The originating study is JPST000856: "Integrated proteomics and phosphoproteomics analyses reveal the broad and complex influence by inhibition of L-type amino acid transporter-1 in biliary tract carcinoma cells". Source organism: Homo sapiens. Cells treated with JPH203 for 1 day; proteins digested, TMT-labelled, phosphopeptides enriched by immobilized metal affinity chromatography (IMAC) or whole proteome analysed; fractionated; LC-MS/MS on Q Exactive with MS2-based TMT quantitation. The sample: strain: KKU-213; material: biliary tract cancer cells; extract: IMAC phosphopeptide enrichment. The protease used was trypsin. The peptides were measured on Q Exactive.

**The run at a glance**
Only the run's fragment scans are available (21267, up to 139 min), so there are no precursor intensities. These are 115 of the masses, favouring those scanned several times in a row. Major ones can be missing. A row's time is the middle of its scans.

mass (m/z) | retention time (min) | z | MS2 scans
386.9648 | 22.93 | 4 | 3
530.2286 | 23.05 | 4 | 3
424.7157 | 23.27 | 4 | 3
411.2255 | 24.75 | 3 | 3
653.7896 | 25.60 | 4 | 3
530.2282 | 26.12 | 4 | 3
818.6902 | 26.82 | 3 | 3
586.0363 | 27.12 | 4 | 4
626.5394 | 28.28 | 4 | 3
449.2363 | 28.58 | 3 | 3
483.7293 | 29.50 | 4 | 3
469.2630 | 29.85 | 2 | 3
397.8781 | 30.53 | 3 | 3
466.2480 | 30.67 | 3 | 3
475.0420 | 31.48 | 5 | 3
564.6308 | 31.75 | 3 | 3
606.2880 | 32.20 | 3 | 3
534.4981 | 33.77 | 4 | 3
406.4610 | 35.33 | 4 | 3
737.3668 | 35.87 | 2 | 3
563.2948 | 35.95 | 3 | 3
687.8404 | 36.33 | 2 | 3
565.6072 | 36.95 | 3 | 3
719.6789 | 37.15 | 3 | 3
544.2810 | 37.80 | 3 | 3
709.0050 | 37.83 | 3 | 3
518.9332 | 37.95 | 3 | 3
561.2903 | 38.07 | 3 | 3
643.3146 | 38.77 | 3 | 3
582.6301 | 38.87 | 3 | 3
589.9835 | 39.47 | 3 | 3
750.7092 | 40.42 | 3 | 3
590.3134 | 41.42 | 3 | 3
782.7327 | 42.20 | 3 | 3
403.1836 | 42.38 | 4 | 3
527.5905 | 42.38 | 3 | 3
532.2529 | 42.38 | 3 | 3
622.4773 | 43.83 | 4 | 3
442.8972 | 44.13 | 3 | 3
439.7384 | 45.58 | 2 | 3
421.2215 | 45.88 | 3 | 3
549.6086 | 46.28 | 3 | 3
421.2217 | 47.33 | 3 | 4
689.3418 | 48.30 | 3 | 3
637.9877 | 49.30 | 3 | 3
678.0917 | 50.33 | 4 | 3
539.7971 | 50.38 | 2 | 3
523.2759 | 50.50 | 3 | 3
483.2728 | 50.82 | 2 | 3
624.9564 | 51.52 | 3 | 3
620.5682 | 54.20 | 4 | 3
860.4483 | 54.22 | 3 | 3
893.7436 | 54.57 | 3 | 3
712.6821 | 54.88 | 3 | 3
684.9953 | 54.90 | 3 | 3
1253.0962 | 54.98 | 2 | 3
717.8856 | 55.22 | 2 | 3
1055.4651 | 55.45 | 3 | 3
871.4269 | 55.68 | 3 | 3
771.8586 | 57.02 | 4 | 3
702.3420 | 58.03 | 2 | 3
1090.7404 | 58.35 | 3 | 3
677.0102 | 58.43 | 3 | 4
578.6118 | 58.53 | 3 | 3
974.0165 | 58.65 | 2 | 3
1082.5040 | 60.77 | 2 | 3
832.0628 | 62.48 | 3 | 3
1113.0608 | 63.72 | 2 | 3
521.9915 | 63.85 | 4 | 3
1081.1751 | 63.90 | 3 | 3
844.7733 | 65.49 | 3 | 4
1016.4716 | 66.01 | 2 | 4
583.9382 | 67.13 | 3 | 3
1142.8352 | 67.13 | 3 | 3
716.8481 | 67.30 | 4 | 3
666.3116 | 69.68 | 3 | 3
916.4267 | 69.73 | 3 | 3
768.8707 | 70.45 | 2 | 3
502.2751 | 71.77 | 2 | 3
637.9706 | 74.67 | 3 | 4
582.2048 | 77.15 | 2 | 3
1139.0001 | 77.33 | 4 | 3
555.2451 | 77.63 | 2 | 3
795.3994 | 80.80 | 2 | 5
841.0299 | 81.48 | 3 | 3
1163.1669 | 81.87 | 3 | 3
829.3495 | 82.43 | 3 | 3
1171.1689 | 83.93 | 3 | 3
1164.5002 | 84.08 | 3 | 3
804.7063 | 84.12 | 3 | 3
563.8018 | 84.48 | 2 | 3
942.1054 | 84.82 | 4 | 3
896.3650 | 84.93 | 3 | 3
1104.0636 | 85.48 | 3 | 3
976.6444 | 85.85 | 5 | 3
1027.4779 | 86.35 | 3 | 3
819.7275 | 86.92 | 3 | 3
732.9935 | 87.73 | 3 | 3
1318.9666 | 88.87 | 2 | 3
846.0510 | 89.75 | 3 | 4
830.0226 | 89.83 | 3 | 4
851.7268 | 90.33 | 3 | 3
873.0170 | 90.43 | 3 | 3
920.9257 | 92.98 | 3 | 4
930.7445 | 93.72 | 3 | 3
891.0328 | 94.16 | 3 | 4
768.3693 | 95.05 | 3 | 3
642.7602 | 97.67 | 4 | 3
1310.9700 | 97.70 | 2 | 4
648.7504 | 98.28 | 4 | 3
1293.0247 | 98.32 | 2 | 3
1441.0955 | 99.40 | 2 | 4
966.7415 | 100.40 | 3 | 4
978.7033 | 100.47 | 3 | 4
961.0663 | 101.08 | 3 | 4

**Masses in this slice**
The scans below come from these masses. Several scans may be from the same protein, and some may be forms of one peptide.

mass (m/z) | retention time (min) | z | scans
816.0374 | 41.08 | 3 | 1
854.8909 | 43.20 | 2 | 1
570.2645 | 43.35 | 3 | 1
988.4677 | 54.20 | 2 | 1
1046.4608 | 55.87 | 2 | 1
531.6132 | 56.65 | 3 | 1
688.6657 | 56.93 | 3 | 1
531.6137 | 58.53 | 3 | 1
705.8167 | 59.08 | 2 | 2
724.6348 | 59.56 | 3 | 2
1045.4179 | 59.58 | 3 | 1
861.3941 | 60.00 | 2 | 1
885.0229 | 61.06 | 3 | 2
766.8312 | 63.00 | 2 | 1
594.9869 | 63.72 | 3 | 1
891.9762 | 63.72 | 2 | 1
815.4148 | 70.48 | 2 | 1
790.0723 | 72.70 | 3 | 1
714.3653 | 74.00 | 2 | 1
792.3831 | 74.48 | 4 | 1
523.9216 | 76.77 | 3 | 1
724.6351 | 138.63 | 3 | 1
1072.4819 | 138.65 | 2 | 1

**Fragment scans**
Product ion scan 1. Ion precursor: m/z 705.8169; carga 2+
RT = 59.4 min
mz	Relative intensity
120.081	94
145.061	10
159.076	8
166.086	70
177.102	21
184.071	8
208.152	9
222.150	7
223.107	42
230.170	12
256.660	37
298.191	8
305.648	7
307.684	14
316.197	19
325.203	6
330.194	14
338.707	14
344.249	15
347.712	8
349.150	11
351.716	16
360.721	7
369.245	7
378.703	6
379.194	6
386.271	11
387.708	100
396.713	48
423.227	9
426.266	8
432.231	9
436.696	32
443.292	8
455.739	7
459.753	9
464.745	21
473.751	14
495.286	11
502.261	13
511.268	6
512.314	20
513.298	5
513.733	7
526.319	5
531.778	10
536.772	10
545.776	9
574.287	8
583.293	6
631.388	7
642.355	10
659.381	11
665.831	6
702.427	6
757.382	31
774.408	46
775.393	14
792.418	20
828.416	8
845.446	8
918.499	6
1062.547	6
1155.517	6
Fragment annotation: 120.081 = immonium F, 145.061 = GS internal, 159.076 = TG internal, 166.086 = y1, 223.107 = y2, 230.170 = whole tag, 349.150 = y4-H2O, 386.271 = b1, 387.708 = b5-H3PO4++, 423.227 = b6-H3PO4++, 426.266 = b2-NH3, 436.696 = b5++, 443.292 = b2, 473.751 = b7-H3PO4++, 502.261 = b8-H3PO4++, 512.314 = b3-H3PO4, 513.733 = b7-H2O++, 545.776 = b9-H3PO4++, 574.287 = b10-H3PO4++, 659.381 = b4-H3PO4, 774.408 = b5-H3PO4, 845.446 = b6-H3PO4
Best hit: [TMT6plex]-RGS[Phospho]FDATGSGF (prob. 99%)
Source protein: Plectin (PLEC, Q15149)

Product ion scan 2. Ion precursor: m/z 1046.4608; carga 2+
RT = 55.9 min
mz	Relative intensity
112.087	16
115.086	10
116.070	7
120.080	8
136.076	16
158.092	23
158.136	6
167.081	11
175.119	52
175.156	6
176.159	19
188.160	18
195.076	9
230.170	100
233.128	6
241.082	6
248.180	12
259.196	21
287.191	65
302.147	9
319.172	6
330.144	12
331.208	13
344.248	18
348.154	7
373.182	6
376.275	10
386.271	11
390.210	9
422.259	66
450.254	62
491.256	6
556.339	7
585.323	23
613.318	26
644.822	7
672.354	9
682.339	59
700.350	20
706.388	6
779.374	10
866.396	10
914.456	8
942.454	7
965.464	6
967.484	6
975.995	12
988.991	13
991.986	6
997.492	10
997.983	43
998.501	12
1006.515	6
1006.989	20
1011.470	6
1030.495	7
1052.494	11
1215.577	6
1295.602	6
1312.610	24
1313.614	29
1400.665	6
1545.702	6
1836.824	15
Fragment annotation: 112.087 = immonium R-NH3, 136.076 = immonium Y, 158.092 = y1-NH3, 175.119 = y1, 230.170 = whole tag, 259.196 = a1, 287.191 = b1, 302.147 = y3-NH3, 319.172 = y3, 330.144 = PYS-H2O internal, 348.154 = PYS internal, 373.182 = y4-NH3, 390.210 = y4, 422.259 = a2, 450.254 = b2, 491.256 = y5, 585.323 = a3, 613.318 = b3, 682.339 = b4-H3PO4, 866.396 = y10, 942.454 = b6-H3PO4, 965.464 = y11, 1052.494 = y12, 1312.610 = y14, 1313.614 = y14 iso1
Best hit: [TMT6plex]-GYYS[Phospho]PYSVSGSGSTAGSR (prob. 99%)
Source protein: Plectin (PLEC, Q15149)

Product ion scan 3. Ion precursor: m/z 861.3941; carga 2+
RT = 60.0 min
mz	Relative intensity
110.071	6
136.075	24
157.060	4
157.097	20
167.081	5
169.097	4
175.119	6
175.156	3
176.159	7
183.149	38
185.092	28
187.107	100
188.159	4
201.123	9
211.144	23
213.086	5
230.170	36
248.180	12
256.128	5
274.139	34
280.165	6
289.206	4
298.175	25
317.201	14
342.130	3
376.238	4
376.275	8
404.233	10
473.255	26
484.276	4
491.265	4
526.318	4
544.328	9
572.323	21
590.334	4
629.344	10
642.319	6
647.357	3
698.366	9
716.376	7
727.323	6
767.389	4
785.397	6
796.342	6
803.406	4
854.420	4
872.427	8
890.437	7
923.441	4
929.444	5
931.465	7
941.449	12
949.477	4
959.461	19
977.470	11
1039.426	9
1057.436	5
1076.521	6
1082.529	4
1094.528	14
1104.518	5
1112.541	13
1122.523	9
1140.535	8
Fragment annotation: 136.075 = immonium Y, 157.097 = VG internal, 167.081 = SP-H2O internal, 169.097 = y2-H2O, 183.149 = PI-CO internal, 185.092 = SP internal, 187.107 = y2, 201.123 = IS internal, 211.144 = PI internal, 230.170 = whole tag, 256.128 = y3-H2O, 274.139 = y3, 280.165 = PIS-H2O internal, 289.206 = a1, 298.175 = PIS internal, 317.201 = b1, 376.238 = a2, 404.233 = b2, 473.255 = b3-H3PO4, 484.276 = y5, 572.323 = b4-H3PO4, 629.344 = b5-H3PO4, 716.376 = b6-H3PO4, 727.323 = b5, 796.342 = b6-H2O, 803.406 = b7-H3PO4, 890.437 = b8-H3PO4, 977.470 = b9-H3PO4, 1057.436 = b9-H2O, 1140.535 = b10-H3PO4
Best hit: [TMT6plex]-SSS[Phospho]VGSSSSYPISPA (prob. 95%)
Source protein: Plectin (PLEC, Q15149)

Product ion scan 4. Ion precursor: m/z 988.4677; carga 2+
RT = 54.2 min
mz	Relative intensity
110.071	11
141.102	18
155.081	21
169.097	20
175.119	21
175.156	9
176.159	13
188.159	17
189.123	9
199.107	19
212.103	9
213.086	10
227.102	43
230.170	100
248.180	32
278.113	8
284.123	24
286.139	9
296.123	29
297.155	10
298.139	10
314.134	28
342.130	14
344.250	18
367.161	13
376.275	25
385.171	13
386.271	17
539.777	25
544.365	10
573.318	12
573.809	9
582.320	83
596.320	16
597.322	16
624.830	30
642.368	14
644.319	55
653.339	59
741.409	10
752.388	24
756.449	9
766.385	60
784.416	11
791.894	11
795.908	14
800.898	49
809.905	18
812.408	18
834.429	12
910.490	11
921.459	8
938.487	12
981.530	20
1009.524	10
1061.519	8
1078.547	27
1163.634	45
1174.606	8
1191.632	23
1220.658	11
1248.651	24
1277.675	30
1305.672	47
Fragment annotation: 189.123 = y2, 212.103 = GGP internal, 230.170 = whole tag, 284.123 = GPE internal, 296.123 = PES-H2O internal, 314.134 = PES internal, 385.171 = PESA internal, 386.271 = b1, 539.777 = b9-H3PO4++, 596.320 = b10-H3PO4++, 624.830 = b11-H3PO4++, 653.339 = b12-H3PO4++, 766.385 = b14-H3PO4++, 809.905 = b15-H3PO4++, 834.429 = b6-NH3, 910.490 = a7, 921.459 = b7-NH3, 938.487 = b7, 981.530 = a8, 1009.524 = b8, 1078.547 = b9-H3PO4, 1191.632 = b10-H3PO4, 1248.651 = b11-H3PO4, 1305.672 = b12-H3PO4
Best hit: [TMT6plex]-RYASGSSAS[Phospho]LGGPESAVA (prob. 99%)
Source protein: Plectin (PLEC, Q15149)

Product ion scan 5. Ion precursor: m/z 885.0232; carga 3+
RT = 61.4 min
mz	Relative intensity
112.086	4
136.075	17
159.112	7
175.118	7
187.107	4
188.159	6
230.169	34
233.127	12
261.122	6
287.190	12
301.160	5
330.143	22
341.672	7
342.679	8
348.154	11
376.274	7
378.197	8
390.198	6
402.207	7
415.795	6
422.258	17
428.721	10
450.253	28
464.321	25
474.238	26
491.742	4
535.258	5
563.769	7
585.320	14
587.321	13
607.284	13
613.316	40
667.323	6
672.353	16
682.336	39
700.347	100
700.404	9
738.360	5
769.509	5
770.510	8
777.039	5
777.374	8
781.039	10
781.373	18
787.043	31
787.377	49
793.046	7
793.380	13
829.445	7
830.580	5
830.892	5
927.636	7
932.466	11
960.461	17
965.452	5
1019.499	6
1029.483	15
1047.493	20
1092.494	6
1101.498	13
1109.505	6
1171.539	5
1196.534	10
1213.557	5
Fragment annotation: 112.086 = immonium R-NH3, 136.075 = immonium Y, 175.118 = y1, 230.169 = whole tag, 287.190 = b1, 301.160 = y3-H3PO4, 330.143 = YSP-H2O internal, 348.154 = YSP internal, 402.207 = y4-H3PO4, 422.258 = a2, 450.253 = b2, 585.320 = a3, 613.316 = b3, 672.353 = a4, 682.336 = b4-H2O, 700.347 = b4, 932.466 = a6, 960.461 = b6, 1019.499 = a7, 1029.483 = b7-H2O, 1047.493 = b7
Best hit: [TMT6plex]-GYYSPYSVSGS[Phospho]GSTAGS[Phospho]RTGS[Phospho]R (prob. 20%); [TMT6plex]-GYYSPYSVSGS[Phospho]GS[Phospho]TAGSRTGS[Phospho]R (prob. 15%); [TMT6plex]-GYYSPYSVS[Phospho]GS[Phospho]GSTAGSRTGS[Phospho]R (prob. 15%); [TMT6plex]-GYYSPYSVSGS[Phospho]GST[Phospho]AGSRTGS[Phospho]R (prob. 10%)
The doubt is over which residue is modified.
Source protein: Plectin (PLEC, Q15149), if the peptide is right

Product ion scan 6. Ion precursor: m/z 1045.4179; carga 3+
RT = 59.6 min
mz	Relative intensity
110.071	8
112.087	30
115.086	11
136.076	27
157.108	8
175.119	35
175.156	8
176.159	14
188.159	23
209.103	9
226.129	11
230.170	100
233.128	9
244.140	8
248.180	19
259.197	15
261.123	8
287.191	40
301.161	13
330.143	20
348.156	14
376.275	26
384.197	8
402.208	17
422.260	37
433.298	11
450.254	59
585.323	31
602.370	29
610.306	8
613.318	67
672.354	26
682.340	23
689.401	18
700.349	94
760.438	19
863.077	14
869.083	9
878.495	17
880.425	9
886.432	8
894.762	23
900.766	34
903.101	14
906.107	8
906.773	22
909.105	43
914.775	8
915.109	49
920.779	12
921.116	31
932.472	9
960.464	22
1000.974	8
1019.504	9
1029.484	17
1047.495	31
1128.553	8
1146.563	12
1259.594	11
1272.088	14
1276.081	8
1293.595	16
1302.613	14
Fragment annotation: 112.087 = immonium R-NH3, 136.076 = immonium Y, 157.108 = y1-H2O, 175.119 = y1, 230.170 = whole tag, 233.128 = PY-CO internal, 244.140 = y2-H3PO4, 259.197 = a1, 261.123 = PY internal, 287.191 = b1, 301.161 = y3-H3PO4, 330.143 = YSP-H2O internal, 348.156 = YSP internal, 402.208 = y4-H3PO4, 422.260 = a2, 450.254 = b2, 585.323 = a3, 613.318 = b3, 672.354 = a4, 682.340 = b4-H2O, 700.349 = b4, 932.472 = a6, 960.464 = b6, 1019.504 = a7, 1029.484 = b7-H2O, 1047.495 = b7, 1128.553 = b8-H2O, 1146.563 = b8
Best hit: [TMT6plex]-GYYSPYSVSGS[Phospho]GS[Phospho]TAGS[Phospho]RTGSRTGS[Phospho]R (prob. 30%); [TMT6plex]-GYYSPYSVSGS[Phospho]GST[Phospho]AGS[Phospho]RTGSRTGS[Phospho]R (prob. 20%); [TMT6plex]-GYYSPYSVSGS[Phospho]GS[Phospho]T[Phospho]AGSRTGSRTGS[Phospho]R (prob. 15%); [TMT6plex]-GYYSPYSVSGSGS[Phospho]T[Phospho]AGS[Phospho]RTGSRTGS[Phospho]R (prob. 15%)
The doubt is over which residue is modified.
Source protein: Plectin (PLEC, Q15149), if the peptide is right

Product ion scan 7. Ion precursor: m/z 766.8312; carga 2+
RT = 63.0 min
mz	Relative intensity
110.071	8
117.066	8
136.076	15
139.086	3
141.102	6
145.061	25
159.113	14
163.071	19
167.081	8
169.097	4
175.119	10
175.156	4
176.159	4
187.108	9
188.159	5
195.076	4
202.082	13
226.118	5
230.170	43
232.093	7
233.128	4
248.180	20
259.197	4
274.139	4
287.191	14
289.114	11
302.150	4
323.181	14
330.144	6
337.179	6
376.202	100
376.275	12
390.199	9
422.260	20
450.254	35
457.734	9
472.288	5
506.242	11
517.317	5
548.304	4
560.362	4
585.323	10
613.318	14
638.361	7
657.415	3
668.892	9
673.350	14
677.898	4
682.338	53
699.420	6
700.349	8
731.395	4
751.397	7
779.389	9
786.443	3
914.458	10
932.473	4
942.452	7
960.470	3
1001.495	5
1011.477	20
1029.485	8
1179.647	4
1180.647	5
Fragment annotation: 136.076 = immonium Y, 145.061 = y2-H2O, 163.071 = y2, 202.082 = y3-H2O, 230.170 = whole tag, 232.093 = SGS internal, 259.197 = a1, 287.191 = b1, 289.114 = y4-H2O, 422.260 = a2, 450.254 = b2, 585.323 = a3, 613.318 = b3, 682.338 = b4-H2O, 700.349 = b4, 779.389 = b5-H2O, 932.473 = a6, 942.452 = b6-H2O, 960.470 = b6, 1029.485 = b7-H3PO4
Best hit: [TMT6plex]-GYYSPYS[Phospho]VSGSG (prob. 45%); [TMT6plex]-GYYS[Phospho]PYSVSGSG (prob. 20%); [TMT6plex]-GYYSPYSVSGS[Phospho]G (prob. 20%); [TMT6plex]-GYYSPYSVS[Phospho]GSG (prob. 10%)
The doubt is over which residue is modified.
Source protein: Plectin (PLEC, Q15149)

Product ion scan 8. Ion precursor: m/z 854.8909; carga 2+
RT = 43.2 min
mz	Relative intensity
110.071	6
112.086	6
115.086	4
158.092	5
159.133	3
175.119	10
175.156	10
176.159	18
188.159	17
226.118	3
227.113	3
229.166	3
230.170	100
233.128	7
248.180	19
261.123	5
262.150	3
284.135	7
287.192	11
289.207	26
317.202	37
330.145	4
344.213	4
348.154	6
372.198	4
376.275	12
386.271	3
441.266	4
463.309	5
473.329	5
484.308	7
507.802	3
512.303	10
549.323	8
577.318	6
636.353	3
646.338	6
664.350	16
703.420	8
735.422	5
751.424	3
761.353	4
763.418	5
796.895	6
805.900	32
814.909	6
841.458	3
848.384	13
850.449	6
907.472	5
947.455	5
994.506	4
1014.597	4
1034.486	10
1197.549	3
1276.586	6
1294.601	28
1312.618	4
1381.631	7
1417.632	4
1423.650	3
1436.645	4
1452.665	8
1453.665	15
Fragment annotation: 112.086 = immonium R-NH3, 158.092 = y1-NH3, 175.119 = y1, 230.170 = whole tag, 262.150 = y2, 289.207 = a1, 317.202 = b1, 330.145 = PYS-H2O internal, 348.154 = PYS internal, 372.198 = y4-H2O, 549.323 = a3, 577.318 = b3, 636.353 = a4, 646.338 = b4-H2O, 664.350 = b4, 735.422 = a5, 761.353 = y9-H3PO4, 763.418 = b5, 805.900 = precursor-H3PO4++, 848.384 = y10-H3PO4, 850.449 = b6, 907.472 = b7, 947.455 = y11-H3PO4, 994.506 = b8, 1034.486 = y12-H3PO4, 1197.549 = y13-H3PO4, 1294.601 = y14-H3PO4
Best hit: [TMT6plex]-SPYSVSGSGS[Phospho]TAGSR (prob. 40%); [TMT6plex]-SPYSVSGSGST[Phospho]AGSR (prob. 30%); [TMT6plex]-SPYSVSGSGSTAGS[Phospho]R (prob. 20%)
The doubt is over which residue is modified.
Source protein: Plectin (PLEC, Q15149)

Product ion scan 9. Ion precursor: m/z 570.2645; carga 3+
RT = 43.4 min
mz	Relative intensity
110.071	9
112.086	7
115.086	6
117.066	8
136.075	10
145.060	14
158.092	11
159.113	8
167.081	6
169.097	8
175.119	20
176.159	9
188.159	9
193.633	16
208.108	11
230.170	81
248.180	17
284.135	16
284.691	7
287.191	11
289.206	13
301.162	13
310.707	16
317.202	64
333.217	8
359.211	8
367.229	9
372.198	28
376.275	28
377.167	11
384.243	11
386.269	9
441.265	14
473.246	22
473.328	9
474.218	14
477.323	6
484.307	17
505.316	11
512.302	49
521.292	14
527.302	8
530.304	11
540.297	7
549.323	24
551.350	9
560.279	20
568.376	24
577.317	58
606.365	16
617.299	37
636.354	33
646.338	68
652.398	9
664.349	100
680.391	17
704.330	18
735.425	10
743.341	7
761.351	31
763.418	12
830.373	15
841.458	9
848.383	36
Fragment annotation: 112.086 = immonium R-NH3, 117.066 = SG-CO internal, 136.075 = immonium Y, 145.060 = SG internal, 158.092 = y1-NH3, 175.119 = y1, 230.170 = whole tag, 289.206 = a1, 301.162 = y3-H3PO4, 317.202 = b1, 372.198 = y4-H3PO4, 473.246 = y5-H3PO4, 549.323 = a3, 560.279 = y6-H3PO4, 577.317 = b3, 617.299 = y7-H3PO4, 636.354 = a4, 646.338 = b4-H2O, 664.349 = b4, 704.330 = y8-H3PO4, 735.425 = a5, 761.351 = y9-H3PO4, 763.418 = b5, 848.383 = y10-H3PO4
Best hit: [TMT6plex]-SPYSVSGSGSTAGS[Phospho]R (prob. 98%)
Source protein: Plectin (PLEC, Q15149)

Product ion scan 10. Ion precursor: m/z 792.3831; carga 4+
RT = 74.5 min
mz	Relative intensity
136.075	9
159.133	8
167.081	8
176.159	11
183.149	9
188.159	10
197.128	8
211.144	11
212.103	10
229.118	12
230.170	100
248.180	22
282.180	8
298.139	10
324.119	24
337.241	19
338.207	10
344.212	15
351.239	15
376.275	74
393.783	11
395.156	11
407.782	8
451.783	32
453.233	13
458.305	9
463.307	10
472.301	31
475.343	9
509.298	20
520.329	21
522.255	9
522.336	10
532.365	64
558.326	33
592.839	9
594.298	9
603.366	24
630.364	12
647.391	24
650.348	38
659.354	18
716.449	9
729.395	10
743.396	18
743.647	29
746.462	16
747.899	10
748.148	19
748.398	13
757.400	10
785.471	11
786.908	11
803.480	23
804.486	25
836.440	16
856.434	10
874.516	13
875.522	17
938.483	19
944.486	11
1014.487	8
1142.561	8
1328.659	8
Fragment annotation: 230.170 = whole tag, 344.212 = b1, 351.239 = b2++, 376.275 = y1, 407.782 = b3++, 451.783 = y6++, 472.301 = b4++, 475.343 = y2, 509.298 = y7++, 532.365 = y3, 558.326 = b6++, 592.839 = b7-H3PO4++, 630.364 = y9++, 647.391 = y4, 650.348 = b8-H3PO4++, 729.395 = y11-H3PO4++, 746.462 = y5, 757.400 = b10-H3PO4++, 786.908 = y12-H3PO4++, 836.440 = y13-H3PO4++
Best hit: [TMT6plex]-NK[TMT6plex]LEGDS[Phospho]DVDS[Phospho]ELEDRVDGVK[TMT6plex] (prob. 99%)
Source protein: Unconventional myosin-XVIIIa (MYO18A, Q92614)

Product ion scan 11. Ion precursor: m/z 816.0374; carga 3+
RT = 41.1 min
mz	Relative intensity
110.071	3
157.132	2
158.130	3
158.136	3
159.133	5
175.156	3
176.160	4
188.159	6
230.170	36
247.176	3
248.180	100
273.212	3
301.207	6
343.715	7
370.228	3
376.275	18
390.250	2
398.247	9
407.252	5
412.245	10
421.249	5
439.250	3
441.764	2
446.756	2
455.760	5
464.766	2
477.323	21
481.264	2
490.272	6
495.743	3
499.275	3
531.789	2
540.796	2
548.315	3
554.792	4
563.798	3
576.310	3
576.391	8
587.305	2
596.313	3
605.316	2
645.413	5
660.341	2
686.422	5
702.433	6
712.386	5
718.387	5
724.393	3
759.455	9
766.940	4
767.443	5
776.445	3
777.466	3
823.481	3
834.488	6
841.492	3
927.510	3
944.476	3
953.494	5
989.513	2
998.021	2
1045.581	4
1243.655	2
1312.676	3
Fragment annotation: no assignments
Best hit: not identified

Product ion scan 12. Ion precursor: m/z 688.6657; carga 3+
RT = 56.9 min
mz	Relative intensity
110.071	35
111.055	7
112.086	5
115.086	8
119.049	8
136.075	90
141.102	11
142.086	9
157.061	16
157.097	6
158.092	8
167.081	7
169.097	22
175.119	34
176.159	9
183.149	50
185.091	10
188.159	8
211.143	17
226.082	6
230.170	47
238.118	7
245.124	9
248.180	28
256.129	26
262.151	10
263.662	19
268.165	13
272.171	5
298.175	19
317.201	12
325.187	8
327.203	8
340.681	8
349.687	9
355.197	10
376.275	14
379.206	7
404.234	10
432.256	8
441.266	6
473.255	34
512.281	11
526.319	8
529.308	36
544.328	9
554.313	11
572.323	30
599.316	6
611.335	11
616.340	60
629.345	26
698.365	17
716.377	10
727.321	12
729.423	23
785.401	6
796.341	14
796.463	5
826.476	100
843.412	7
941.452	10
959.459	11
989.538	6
Relative to scan 3, this peptide measures about 342.20 Da heavier. Recurring here: that scan's b1, b2 and b5. Moved by the same mass: scan 3's y2 to 529.308 (y5 here), y3 to 616.340 (y6 here), y5 to 826.476 (y8 here).
Fragment annotation: 112.086 = immonium R-NH3, 136.075 = immonium Y, 141.102 = PA-CO internal, 157.097 = VG internal, 158.092 = y1-NH3, 167.081 = SP-H2O internal, 169.097 = PA internal, 175.119 = y1, 183.149 = PI-CO internal, 185.091 = SP internal, 211.143 = PI internal, 230.170 = whole tag, 238.118 = SPA-H2O internal, 245.124 = y2-NH3, 256.129 = SPA internal, 262.151 = y2, 268.165 = PAV internal, 298.175 = PIS internal, 317.201 = b1, 355.197 = SPAV internal, 404.234 = b2, 432.256 = y4, 473.255 = b3-H3PO4, 512.281 = y5-NH3, 529.308 = y5, 572.323 = b4-H3PO4, 599.316 = y6-NH3, 616.340 = y6, 629.345 = b5-H3PO4, 716.377 = b6-H3PO4, 727.321 = b5, 729.423 = y7, 796.341 = b6-H2O, 826.476 = y8, 989.538 = y9
Best hit: [TMT6plex]-SSS[Phospho]VGSSSSYPISPAVSR (prob. 95%)
Source protein: Plectin (PLEC, Q15149)

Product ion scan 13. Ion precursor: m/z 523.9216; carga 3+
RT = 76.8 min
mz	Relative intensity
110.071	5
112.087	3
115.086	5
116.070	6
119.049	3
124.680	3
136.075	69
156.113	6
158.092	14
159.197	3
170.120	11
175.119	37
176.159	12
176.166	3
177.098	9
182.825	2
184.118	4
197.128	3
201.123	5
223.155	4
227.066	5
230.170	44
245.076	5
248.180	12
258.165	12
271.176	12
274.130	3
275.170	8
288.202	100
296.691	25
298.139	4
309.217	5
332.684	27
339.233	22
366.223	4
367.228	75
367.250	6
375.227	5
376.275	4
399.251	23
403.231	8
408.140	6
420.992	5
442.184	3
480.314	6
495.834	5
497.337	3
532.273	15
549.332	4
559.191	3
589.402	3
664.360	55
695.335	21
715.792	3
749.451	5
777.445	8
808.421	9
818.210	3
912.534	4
Fragment annotation: 110.071 = immonium H, 112.087 = immonium R-NH3, 136.075 = immonium Y, 158.092 = y1-NH3, 175.119 = y1, 184.118 = b1++, 227.066 = ED-H2O internal, 230.170 = whole tag, 245.076 = ED internal, 271.176 = y2-NH3, 275.170 = b3-H3PO4++, 288.202 = y2, 332.684 = b4-H3PO4++, 339.233 = a1, 367.228 = b1, 403.231 = y3, 408.140 = YED internal, 480.314 = b2, 532.273 = y4, 549.332 = b3-H3PO4, 664.360 = b4-H3PO4, 695.335 = y5, 777.445 = b5-H3PO4, 808.421 = y6
Best hit: [TMT6plex]-HIS[Phospho]DLYEDLR (prob. 99%)
Source protein: Plectin (PLEC, Q15149)

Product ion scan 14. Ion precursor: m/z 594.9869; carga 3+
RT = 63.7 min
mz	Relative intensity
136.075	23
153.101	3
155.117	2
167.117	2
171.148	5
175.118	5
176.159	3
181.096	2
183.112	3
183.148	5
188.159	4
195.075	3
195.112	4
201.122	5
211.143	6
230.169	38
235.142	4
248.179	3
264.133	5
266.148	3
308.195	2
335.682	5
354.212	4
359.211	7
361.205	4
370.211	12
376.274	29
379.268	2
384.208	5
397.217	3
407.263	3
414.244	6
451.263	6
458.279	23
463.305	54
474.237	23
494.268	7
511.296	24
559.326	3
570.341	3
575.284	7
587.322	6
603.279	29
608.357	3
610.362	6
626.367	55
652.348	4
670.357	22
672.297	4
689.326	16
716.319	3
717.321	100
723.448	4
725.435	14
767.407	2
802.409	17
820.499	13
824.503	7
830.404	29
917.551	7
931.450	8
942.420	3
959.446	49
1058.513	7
Fragment annotation: 136.075 = immonium Y, 230.169 = whole tag, 359.211 = b1, 376.274 = y1, 463.305 = y2, 474.237 = b2, 575.284 = a3, 603.279 = b3, 608.357 = y3-H2O, 626.367 = y3, 689.326 = a4, 717.321 = b4, 725.435 = y4, 802.409 = a5, 824.503 = y5, 830.404 = b5, 931.450 = a6, 942.420 = b6-NH3, 959.446 = b6, 1058.513 = b7
Best hit: [TMT6plex]-EDENIEVVYSK[TMT6plex] (prob. 99%)
Source protein: Eukaryotic translation initiation factor 5 (EIF5, P55010)

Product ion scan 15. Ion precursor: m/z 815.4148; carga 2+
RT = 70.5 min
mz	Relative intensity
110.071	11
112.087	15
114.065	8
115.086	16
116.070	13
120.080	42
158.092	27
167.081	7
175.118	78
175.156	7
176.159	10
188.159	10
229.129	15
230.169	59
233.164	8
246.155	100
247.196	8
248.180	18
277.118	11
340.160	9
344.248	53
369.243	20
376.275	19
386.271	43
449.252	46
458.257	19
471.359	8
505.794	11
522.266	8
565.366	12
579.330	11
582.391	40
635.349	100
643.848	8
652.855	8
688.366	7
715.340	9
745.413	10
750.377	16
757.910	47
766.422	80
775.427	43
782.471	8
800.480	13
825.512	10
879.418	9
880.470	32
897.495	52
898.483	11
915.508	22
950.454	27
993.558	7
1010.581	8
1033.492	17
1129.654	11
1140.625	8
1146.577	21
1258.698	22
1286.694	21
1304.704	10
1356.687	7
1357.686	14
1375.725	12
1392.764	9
Fragment annotation: 112.087 = immonium R-NH3, 120.080 = immonium F, 158.092 = y1-NH3, 175.118 = y1, 229.129 = y2-NH3, 230.169 = whole tag, 246.155 = y2, 277.118 = FE internal, 386.271 = b1, 449.252 = b6-H3PO4++, 471.359 = a2, 505.794 = b7-H3PO4++, 522.266 = y4, 579.330 = b8-H3PO4++, 582.391 = b3-H3PO4, 635.349 = y5, 643.848 = b9-H3PO4++, 750.377 = y6, 766.422 = precursor-H3PO4++, 782.471 = b5-H3PO4, 879.418 = y7, 897.495 = b6-H3PO4, 950.454 = y8, 1010.581 = b7-H3PO4, 1033.492 = y9-H3PO4, 1146.577 = y10-H3PO4, 1286.694 = b9-H3PO4
Best hit: [TMT6plex]-RLT[Phospho]AEDLFEAR (prob. 99%)
Source protein: Plectin (PLEC, Q15149)

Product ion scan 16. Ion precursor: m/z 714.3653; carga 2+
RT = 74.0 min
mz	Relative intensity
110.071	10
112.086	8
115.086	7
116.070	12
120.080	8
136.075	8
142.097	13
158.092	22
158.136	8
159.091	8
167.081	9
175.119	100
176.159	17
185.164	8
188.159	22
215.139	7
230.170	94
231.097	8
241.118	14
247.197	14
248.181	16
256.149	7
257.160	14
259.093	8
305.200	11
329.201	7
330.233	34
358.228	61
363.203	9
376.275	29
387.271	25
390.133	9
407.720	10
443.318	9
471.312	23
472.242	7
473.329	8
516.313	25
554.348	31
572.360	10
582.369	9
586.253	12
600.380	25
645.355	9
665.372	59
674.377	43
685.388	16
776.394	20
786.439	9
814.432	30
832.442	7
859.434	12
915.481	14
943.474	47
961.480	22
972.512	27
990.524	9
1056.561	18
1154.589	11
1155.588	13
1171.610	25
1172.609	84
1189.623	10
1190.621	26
Fragment annotation: 112.086 = immonium R-NH3, 158.092 = y1-NH3, 175.119 = y1, 230.170 = whole tag, 231.097 = EE-CO internal, 257.160 = y2-NH3, 259.093 = EE internal, 330.233 = a1, 358.228 = b1, 387.271 = y3, 390.133 = MEE internal, 443.318 = a2, 471.312 = b2, 516.313 = y4, 554.348 = b3-H3PO4, 645.355 = y5, 665.372 = precursor-H3PO4++, 685.388 = b4-H3PO4, 776.394 = y6, 814.432 = b5-H3PO4, 859.434 = y7-H3PO4, 943.474 = b6-H3PO4, 972.512 = y8-H3PO4, 1056.561 = b7-H3PO4
Best hit: [TMT6plex]-QIT[Phospho]MEELVR (prob. 99%)
Source protein: Plectin (PLEC, Q15149)

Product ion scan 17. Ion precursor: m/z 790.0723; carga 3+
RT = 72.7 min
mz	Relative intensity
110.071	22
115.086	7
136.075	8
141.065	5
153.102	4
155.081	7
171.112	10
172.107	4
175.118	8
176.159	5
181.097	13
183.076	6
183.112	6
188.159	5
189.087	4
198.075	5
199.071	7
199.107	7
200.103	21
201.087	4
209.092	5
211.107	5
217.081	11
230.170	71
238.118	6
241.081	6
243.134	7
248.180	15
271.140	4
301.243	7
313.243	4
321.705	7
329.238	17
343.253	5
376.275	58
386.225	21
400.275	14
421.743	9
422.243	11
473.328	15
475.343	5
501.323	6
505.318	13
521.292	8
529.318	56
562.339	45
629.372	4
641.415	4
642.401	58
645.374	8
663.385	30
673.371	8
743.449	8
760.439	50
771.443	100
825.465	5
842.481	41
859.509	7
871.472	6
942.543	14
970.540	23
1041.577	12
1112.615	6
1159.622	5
Fragment annotation: 171.112 = PT-CO internal, 172.107 = AQ-CO internal, 181.097 = PT-H2O internal, 183.076 = AE-H2O internal, 189.087 = SE-CO internal, 199.071 = SE-H2O internal, 199.107 = PT internal, 200.103 = AQ internal, 201.087 = AE internal, 217.081 = SE internal, 230.170 = whole tag, 243.134 = EL internal, 271.140 = AQA internal, 301.243 = a1, 329.238 = b1, 376.275 = y1, 400.275 = b2, 422.243 = y6-H3PO4++, 501.323 = a3, 505.318 = y2, 529.318 = b3, 562.339 = y3, 642.401 = b4, 645.374 = y4-H2O, 663.385 = y4, 743.449 = a5, 760.439 = y5, 771.443 = b5, 842.481 = b6, 942.543 = y7-H3PO4, 970.540 = b7, 1041.577 = b8, 1112.615 = b9
Best hit: [TMT6plex]-VAELEAQAASEVT[Phospho]PTGEK[TMT6plex] (prob. 98%)
Source protein: Homer protein homolog 3 (HOMER3, Q9NSC5)

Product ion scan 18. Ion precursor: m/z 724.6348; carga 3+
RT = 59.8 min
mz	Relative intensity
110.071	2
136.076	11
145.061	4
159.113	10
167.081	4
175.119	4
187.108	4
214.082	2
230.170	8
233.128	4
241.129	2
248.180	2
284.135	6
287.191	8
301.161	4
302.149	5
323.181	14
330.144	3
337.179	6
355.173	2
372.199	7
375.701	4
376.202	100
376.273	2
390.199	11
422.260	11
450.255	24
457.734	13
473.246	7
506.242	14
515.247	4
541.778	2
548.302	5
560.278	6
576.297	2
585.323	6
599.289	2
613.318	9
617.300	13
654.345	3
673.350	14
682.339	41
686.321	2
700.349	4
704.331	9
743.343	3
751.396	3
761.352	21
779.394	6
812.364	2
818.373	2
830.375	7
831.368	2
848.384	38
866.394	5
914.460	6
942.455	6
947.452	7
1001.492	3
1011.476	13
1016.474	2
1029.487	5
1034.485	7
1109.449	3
Against scan 2, the neutral mass is about 79.98 Da heavier. The peaks in common include that scan's b1, b2, b3 and y1.
Fragment annotation: 136.076 = immonium Y, 145.061 = SG internal, 159.113 = SV-CO internal, 175.119 = y1, 187.108 = SV internal, 230.170 = whole tag, 287.191 = b1, 301.161 = y3-H3PO4, 372.199 = y4-H3PO4, 422.260 = a2, 450.255 = b2, 473.246 = y5-H3PO4, 560.278 = y6-H3PO4, 585.323 = a3, 599.289 = y13-H3PO4++, 613.318 = b3, 617.300 = y7-H3PO4, 682.339 = b4-H3PO4, 704.331 = y8-H3PO4, 761.352 = y9-H3PO4, 779.394 = b5-H3PO4, 848.384 = y10-H3PO4, 942.455 = b6-H3PO4, 947.452 = y11-H3PO4, 1029.487 = b7-H3PO4, 1034.485 = y12-H3PO4, 1109.449 = b7-H2O
Best hit: [TMT6plex]-GYYS[Phospho]PYSVSGSGSTAGS[Phospho]R (prob. 95%)
Source protein: Plectin (PLEC, Q15149)

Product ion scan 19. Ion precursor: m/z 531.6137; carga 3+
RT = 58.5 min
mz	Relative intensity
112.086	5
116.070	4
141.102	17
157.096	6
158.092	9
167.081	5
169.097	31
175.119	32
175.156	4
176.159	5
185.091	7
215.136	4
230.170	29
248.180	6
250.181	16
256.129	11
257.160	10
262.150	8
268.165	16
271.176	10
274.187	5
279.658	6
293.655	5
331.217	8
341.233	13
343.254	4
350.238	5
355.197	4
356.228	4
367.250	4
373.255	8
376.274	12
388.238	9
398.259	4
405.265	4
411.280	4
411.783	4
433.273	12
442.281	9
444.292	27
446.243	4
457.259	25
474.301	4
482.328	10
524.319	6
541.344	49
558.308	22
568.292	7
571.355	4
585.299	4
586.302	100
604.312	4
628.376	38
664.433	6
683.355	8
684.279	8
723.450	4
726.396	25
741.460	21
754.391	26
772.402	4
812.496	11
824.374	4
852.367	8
Fragment annotation: 112.086 = immonium R-NH3, 141.102 = PA-CO internal, 157.096 = SP-CO internal, 158.092 = y1-NH3, 167.081 = SP-H2O internal, 169.097 = PA internal, 175.119 = y1, 185.091 = SP internal, 230.170 = whole tag, 256.129 = SPA internal, 257.160 = y2-NH3, 268.165 = PAV internal, 271.176 = y5++, 274.187 = y2, 331.217 = b1, 355.197 = SPAV internal, 356.228 = y3-NH3, 373.255 = y3, 388.238 = b2, 444.292 = y4, 457.259 = b3-H3PO4, 524.319 = y5-NH3, 541.344 = y5, 586.302 = b4-H3PO4, 628.376 = y6, 683.355 = b5-H3PO4, 684.279 = b4, 723.450 = y7-H2O, 741.460 = y7, 754.391 = b6-H3PO4, 812.496 = y8, 824.374 = a6, 852.367 = b6
Best hit: [TMT6plex]-TGS[Phospho]EPALSPAVVR (prob. 99%)
Source protein: Breast cancer anti-estrogen resistance protein 3 (BCAR3, O75815)

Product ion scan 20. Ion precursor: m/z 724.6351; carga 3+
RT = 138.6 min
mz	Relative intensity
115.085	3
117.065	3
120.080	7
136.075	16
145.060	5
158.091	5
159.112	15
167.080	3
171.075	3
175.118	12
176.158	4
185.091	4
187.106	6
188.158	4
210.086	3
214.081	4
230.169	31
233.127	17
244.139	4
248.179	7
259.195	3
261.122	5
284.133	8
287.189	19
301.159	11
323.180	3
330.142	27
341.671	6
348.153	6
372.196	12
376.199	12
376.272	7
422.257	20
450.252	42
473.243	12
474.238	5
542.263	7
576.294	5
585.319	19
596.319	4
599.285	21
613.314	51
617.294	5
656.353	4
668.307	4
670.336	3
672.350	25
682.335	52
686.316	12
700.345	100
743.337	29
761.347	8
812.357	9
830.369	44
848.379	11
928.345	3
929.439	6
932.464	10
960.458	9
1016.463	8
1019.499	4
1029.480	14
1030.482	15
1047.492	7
The same precursor as scan 18, but 79 min later. A modification may sit on another residue here, which would move the fragments between the two sites. Recurring here: that scan's b1, b2, b3 and y1.
Fragment annotation: 117.065 = GS-CO internal, 136.075 = immonium Y, 145.060 = GS internal, 158.091 = y1-NH3, 159.112 = SV-CO internal, 167.080 = SP-H2O internal, 175.118 = y1, 185.091 = SP internal, 187.106 = SV internal, 230.169 = whole tag, 233.127 = PY-CO internal, 244.139 = y2-H3PO4, 259.195 = a1, 261.122 = PY internal, 287.189 = b1, 301.159 = y3-H3PO4, 330.142 = YSP-H2O internal, 348.153 = YSP internal, 372.196 = y4-H3PO4, 422.257 = a2, 450.252 = b2, 473.243 = y5-H3PO4, 585.319 = a3, 613.314 = b3, 617.294 = y7-H3PO4, 672.350 = a4, 682.335 = b4-H2O, 700.345 = b4, 761.347 = y9-H3PO4, 928.345 = y10-H3PO4, 932.464 = a6, 960.458 = b6, 1019.499 = a7, 1029.480 = b7-H2O, 1030.482 = b7-H2O iso1, 1047.492 = b7
Best hit: [TMT6plex]-GYYSPYSVS[Phospho]GSGSTAGS[Phospho]R (prob. 75%); [TMT6plex]-GYYSPYS[Phospho]VSGSGSTAGS[Phospho]R (prob. 25%)
The doubt is over which residue is modified.
Source protein: Plectin (PLEC, Q15149)

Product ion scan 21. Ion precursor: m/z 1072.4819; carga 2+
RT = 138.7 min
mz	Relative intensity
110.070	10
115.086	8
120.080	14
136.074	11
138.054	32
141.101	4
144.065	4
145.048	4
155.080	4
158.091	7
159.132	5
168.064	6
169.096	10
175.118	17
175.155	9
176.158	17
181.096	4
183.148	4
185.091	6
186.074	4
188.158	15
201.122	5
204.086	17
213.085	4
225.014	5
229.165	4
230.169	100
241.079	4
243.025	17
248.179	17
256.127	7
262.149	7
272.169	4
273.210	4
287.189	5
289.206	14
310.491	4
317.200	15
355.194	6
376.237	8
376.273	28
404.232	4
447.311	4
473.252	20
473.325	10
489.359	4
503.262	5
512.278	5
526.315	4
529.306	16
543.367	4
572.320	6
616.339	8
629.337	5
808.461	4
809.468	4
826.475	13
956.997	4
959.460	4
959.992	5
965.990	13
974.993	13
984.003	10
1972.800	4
Fragment annotation: 136.074 = immonium Y, 158.091 = y1-NH3, 175.118 = y1, 230.169 = whole tag, 256.127 = SPA internal, 262.149 = y2, 289.206 = a1, 317.200 = b1, 355.194 = SPAV internal, 376.237 = a2, 404.232 = b2, 473.252 = b3-H3PO4, 512.278 = y5-NH3, 529.306 = y5, 572.320 = b4-H3PO4, 616.339 = y6, 629.337 = b5-H3PO4, 808.461 = y8-H2O, 809.468 = y8-H2O iso1, 826.475 = y8
Best hit: [TMT6plex]-SSS[Phospho]VGSSS[Phospho]SYPISPAVSR (prob. 25%); [TMT6plex]-SSS[Phospho]VGS[Phospho]SSSYPISPAVSR (prob. 20%); [TMT6plex]-SSS[Phospho]VGSS[Phospho]SSYPISPAVSR (prob. 20%); [TMT6plex]-SSS[Phospho]VGSSSS[Phospho]YPISPAVSR (prob. 20%)
The doubt is over which residue is modified.
Source protein: Plectin (PLEC, Q15149)

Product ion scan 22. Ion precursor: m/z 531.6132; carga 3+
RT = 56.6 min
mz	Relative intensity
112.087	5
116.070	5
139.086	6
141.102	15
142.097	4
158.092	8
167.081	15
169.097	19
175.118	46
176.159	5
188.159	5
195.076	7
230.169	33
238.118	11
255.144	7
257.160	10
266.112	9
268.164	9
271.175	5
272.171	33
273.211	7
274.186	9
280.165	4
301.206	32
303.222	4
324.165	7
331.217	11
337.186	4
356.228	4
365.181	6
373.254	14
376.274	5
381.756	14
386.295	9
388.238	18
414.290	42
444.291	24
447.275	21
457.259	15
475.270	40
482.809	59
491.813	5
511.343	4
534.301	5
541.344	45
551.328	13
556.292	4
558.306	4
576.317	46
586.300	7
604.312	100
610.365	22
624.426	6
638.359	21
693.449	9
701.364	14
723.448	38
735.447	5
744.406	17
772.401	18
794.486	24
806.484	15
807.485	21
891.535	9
Same precursor as scan 19, but 2 min earlier. A modification may sit on another residue here, which would move the fragments between the two sites. Recurring here: scan 19's b1, b2, y1, y2, y3, y4, y5 and y5++.
Fragment annotation: 112.087 = immonium R-NH3, 141.102 = PA-CO internal, 158.092 = y1-NH3, 169.097 = PA internal, 175.118 = y1, 230.169 = whole tag, 257.160 = y2-NH3, 268.164 = PAV internal, 271.175 = y5++, 274.186 = y2, 303.222 = a1, 331.217 = b1, 356.228 = y3-NH3, 373.254 = y3, 388.238 = b2, 444.291 = y4, 447.275 = a3, 457.259 = b3-H2O, 475.270 = b3, 541.344 = y5, 576.317 = a4, 586.300 = b4-H2O, 604.312 = b4, 610.365 = y6-H3PO4, 701.364 = b5, 723.448 = y7-H3PO4, 744.406 = a6, 772.401 = b6, 794.486 = y8-H3PO4, 891.535 = y9-H3PO4
Best hit: [TMT6plex]-TGSEPALS[Phospho]PAVVR (prob. 99%)
Source protein: Breast cancer anti-estrogen resistance protein 3 (BCAR3, O75815)

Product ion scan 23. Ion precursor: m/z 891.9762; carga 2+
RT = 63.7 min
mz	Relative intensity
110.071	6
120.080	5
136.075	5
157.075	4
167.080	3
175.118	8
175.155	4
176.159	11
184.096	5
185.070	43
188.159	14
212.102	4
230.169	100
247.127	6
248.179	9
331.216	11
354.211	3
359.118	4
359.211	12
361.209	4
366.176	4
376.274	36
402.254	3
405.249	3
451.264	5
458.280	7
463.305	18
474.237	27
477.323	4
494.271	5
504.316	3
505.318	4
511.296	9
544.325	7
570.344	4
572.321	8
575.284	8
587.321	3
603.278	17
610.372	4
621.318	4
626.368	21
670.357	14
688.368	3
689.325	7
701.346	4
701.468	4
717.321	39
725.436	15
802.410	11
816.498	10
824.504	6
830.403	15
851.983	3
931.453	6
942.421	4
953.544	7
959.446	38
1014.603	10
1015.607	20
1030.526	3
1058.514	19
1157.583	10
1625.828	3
Same neutral mass as scan 14, in a different charge state and at about the same time. Recurring here: that scan's b5, b6, b7, y1, y2, y3, y4 and y5.
Fragment annotation: 136.075 = immonium Y, 230.169 = whole tag, 331.216 = a1, 359.118 = DEN internal, 359.211 = b1, 376.274 = y1, 463.305 = y2, 474.237 = b2, 575.284 = a3, 603.278 = b3, 626.368 = y3, 689.325 = a4, 717.321 = b4, 725.436 = y4, 802.410 = a5, 824.504 = y5, 830.403 = b5, 931.453 = a6, 942.421 = b6-NH3, 953.544 = y6, 959.446 = b6, 1030.526 = a7, 1058.514 = b7, 1157.583 = b8
Best hit: [TMT6plex]-EDENIEVVYSK[TMT6plex] (prob. 99%)
Source protein: Eukaryotic translation initiation factor 5 (EIF5, P55010)

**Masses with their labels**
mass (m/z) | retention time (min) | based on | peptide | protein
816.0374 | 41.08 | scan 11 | unknown | -
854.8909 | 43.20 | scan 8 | [TMT6plex]-SPYSVSGSGS[Phospho]TAGSR (site uncertain) | PLEC
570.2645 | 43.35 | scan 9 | [TMT6plex]-SPYSVSGSGSTAGS[Phospho]R | PLEC
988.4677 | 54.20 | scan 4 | [TMT6plex]-RYASGSSAS[Phospho]LGGPESAVA | PLEC
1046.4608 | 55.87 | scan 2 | [TMT6plex]-GYYS[Phospho]PYSVSGSGSTAGSR | PLEC
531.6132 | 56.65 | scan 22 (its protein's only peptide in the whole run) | [TMT6plex]-TGSEPALS[Phospho]PAVVR | BCAR3 (rests on one peptide)
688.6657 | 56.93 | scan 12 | [TMT6plex]-SSS[Phospho]VGSSSSYPISPAVSR | PLEC
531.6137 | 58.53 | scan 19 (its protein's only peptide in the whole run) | [TMT6plex]-TGS[Phospho]EPALSPAVVR | BCAR3 (rests on one peptide)
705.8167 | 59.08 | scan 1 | [TMT6plex]-RGS[Phospho]FDATGSGF | PLEC
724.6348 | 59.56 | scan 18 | [TMT6plex]-GYYS[Phospho]PYSVSGSGSTAGS[Phospho]R | PLEC
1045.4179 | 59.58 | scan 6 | [TMT6plex]-GYYSPYSVSGS[Phospho]GS[Phospho]TAGS[Phospho]RTGSRTGS[Phospho]R (only a guess) | PLEC, if the peptide is right
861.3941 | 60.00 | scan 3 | [TMT6plex]-SSS[Phospho]VGSSSSYPISPA | PLEC
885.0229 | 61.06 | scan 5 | [TMT6plex]-GYYSPYSVSGS[Phospho]GSTAGS[Phospho]RTGS[Phospho]R (only a guess) | PLEC, if the peptide is right
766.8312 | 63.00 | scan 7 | [TMT6plex]-GYYSPYS[Phospho]VSGSG (site uncertain) | PLEC
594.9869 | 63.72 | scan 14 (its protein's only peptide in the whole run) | [TMT6plex]-EDENIEVVYSK[TMT6plex] | EIF5 (rests on one peptide)
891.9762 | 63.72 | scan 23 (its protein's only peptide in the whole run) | [TMT6plex]-EDENIEVVYSK[TMT6plex] | EIF5 (rests on one peptide)
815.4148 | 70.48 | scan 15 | [TMT6plex]-RLT[Phospho]AEDLFEAR | PLEC
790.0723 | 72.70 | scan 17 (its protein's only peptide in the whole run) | [TMT6plex]-VAELEAQAASEVT[Phospho]PTGEK[TMT6plex] | HOMER3 (rests on one peptide)
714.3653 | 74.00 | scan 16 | [TMT6plex]-QIT[Phospho]MEELVR | PLEC
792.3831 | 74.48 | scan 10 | [TMT6plex]-NK[TMT6plex]LEGDS[Phospho]DVDS[Phospho]ELEDRVDGVK[TMT6plex] | MYO18A
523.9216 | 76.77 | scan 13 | [TMT6plex]-HIS[Phospho]DLYEDLR | PLEC
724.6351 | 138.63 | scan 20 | [TMT6plex]-GYYSPYSVS[Phospho]GSGSTAGS[Phospho]R (site uncertain) | PLEC
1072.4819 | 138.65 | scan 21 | [TMT6plex]-SSS[Phospho]VGSSS[Phospho]SYPISPAVSR (site uncertain) | PLEC

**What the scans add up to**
- Scans 1, 2, 3, 4, 7, 8, 9, 12, 13, 15, 16, 18, 20 and 21: 10 peptides of Plectin (PLEC, Q15149). These scans cover residues 199-208, 3783-3793, 4028-4036, 4384-4401, 4610-4627, 4640-4650 and 4667-4684 of its 4684 residues. Scans 5 and 6 may belong here too.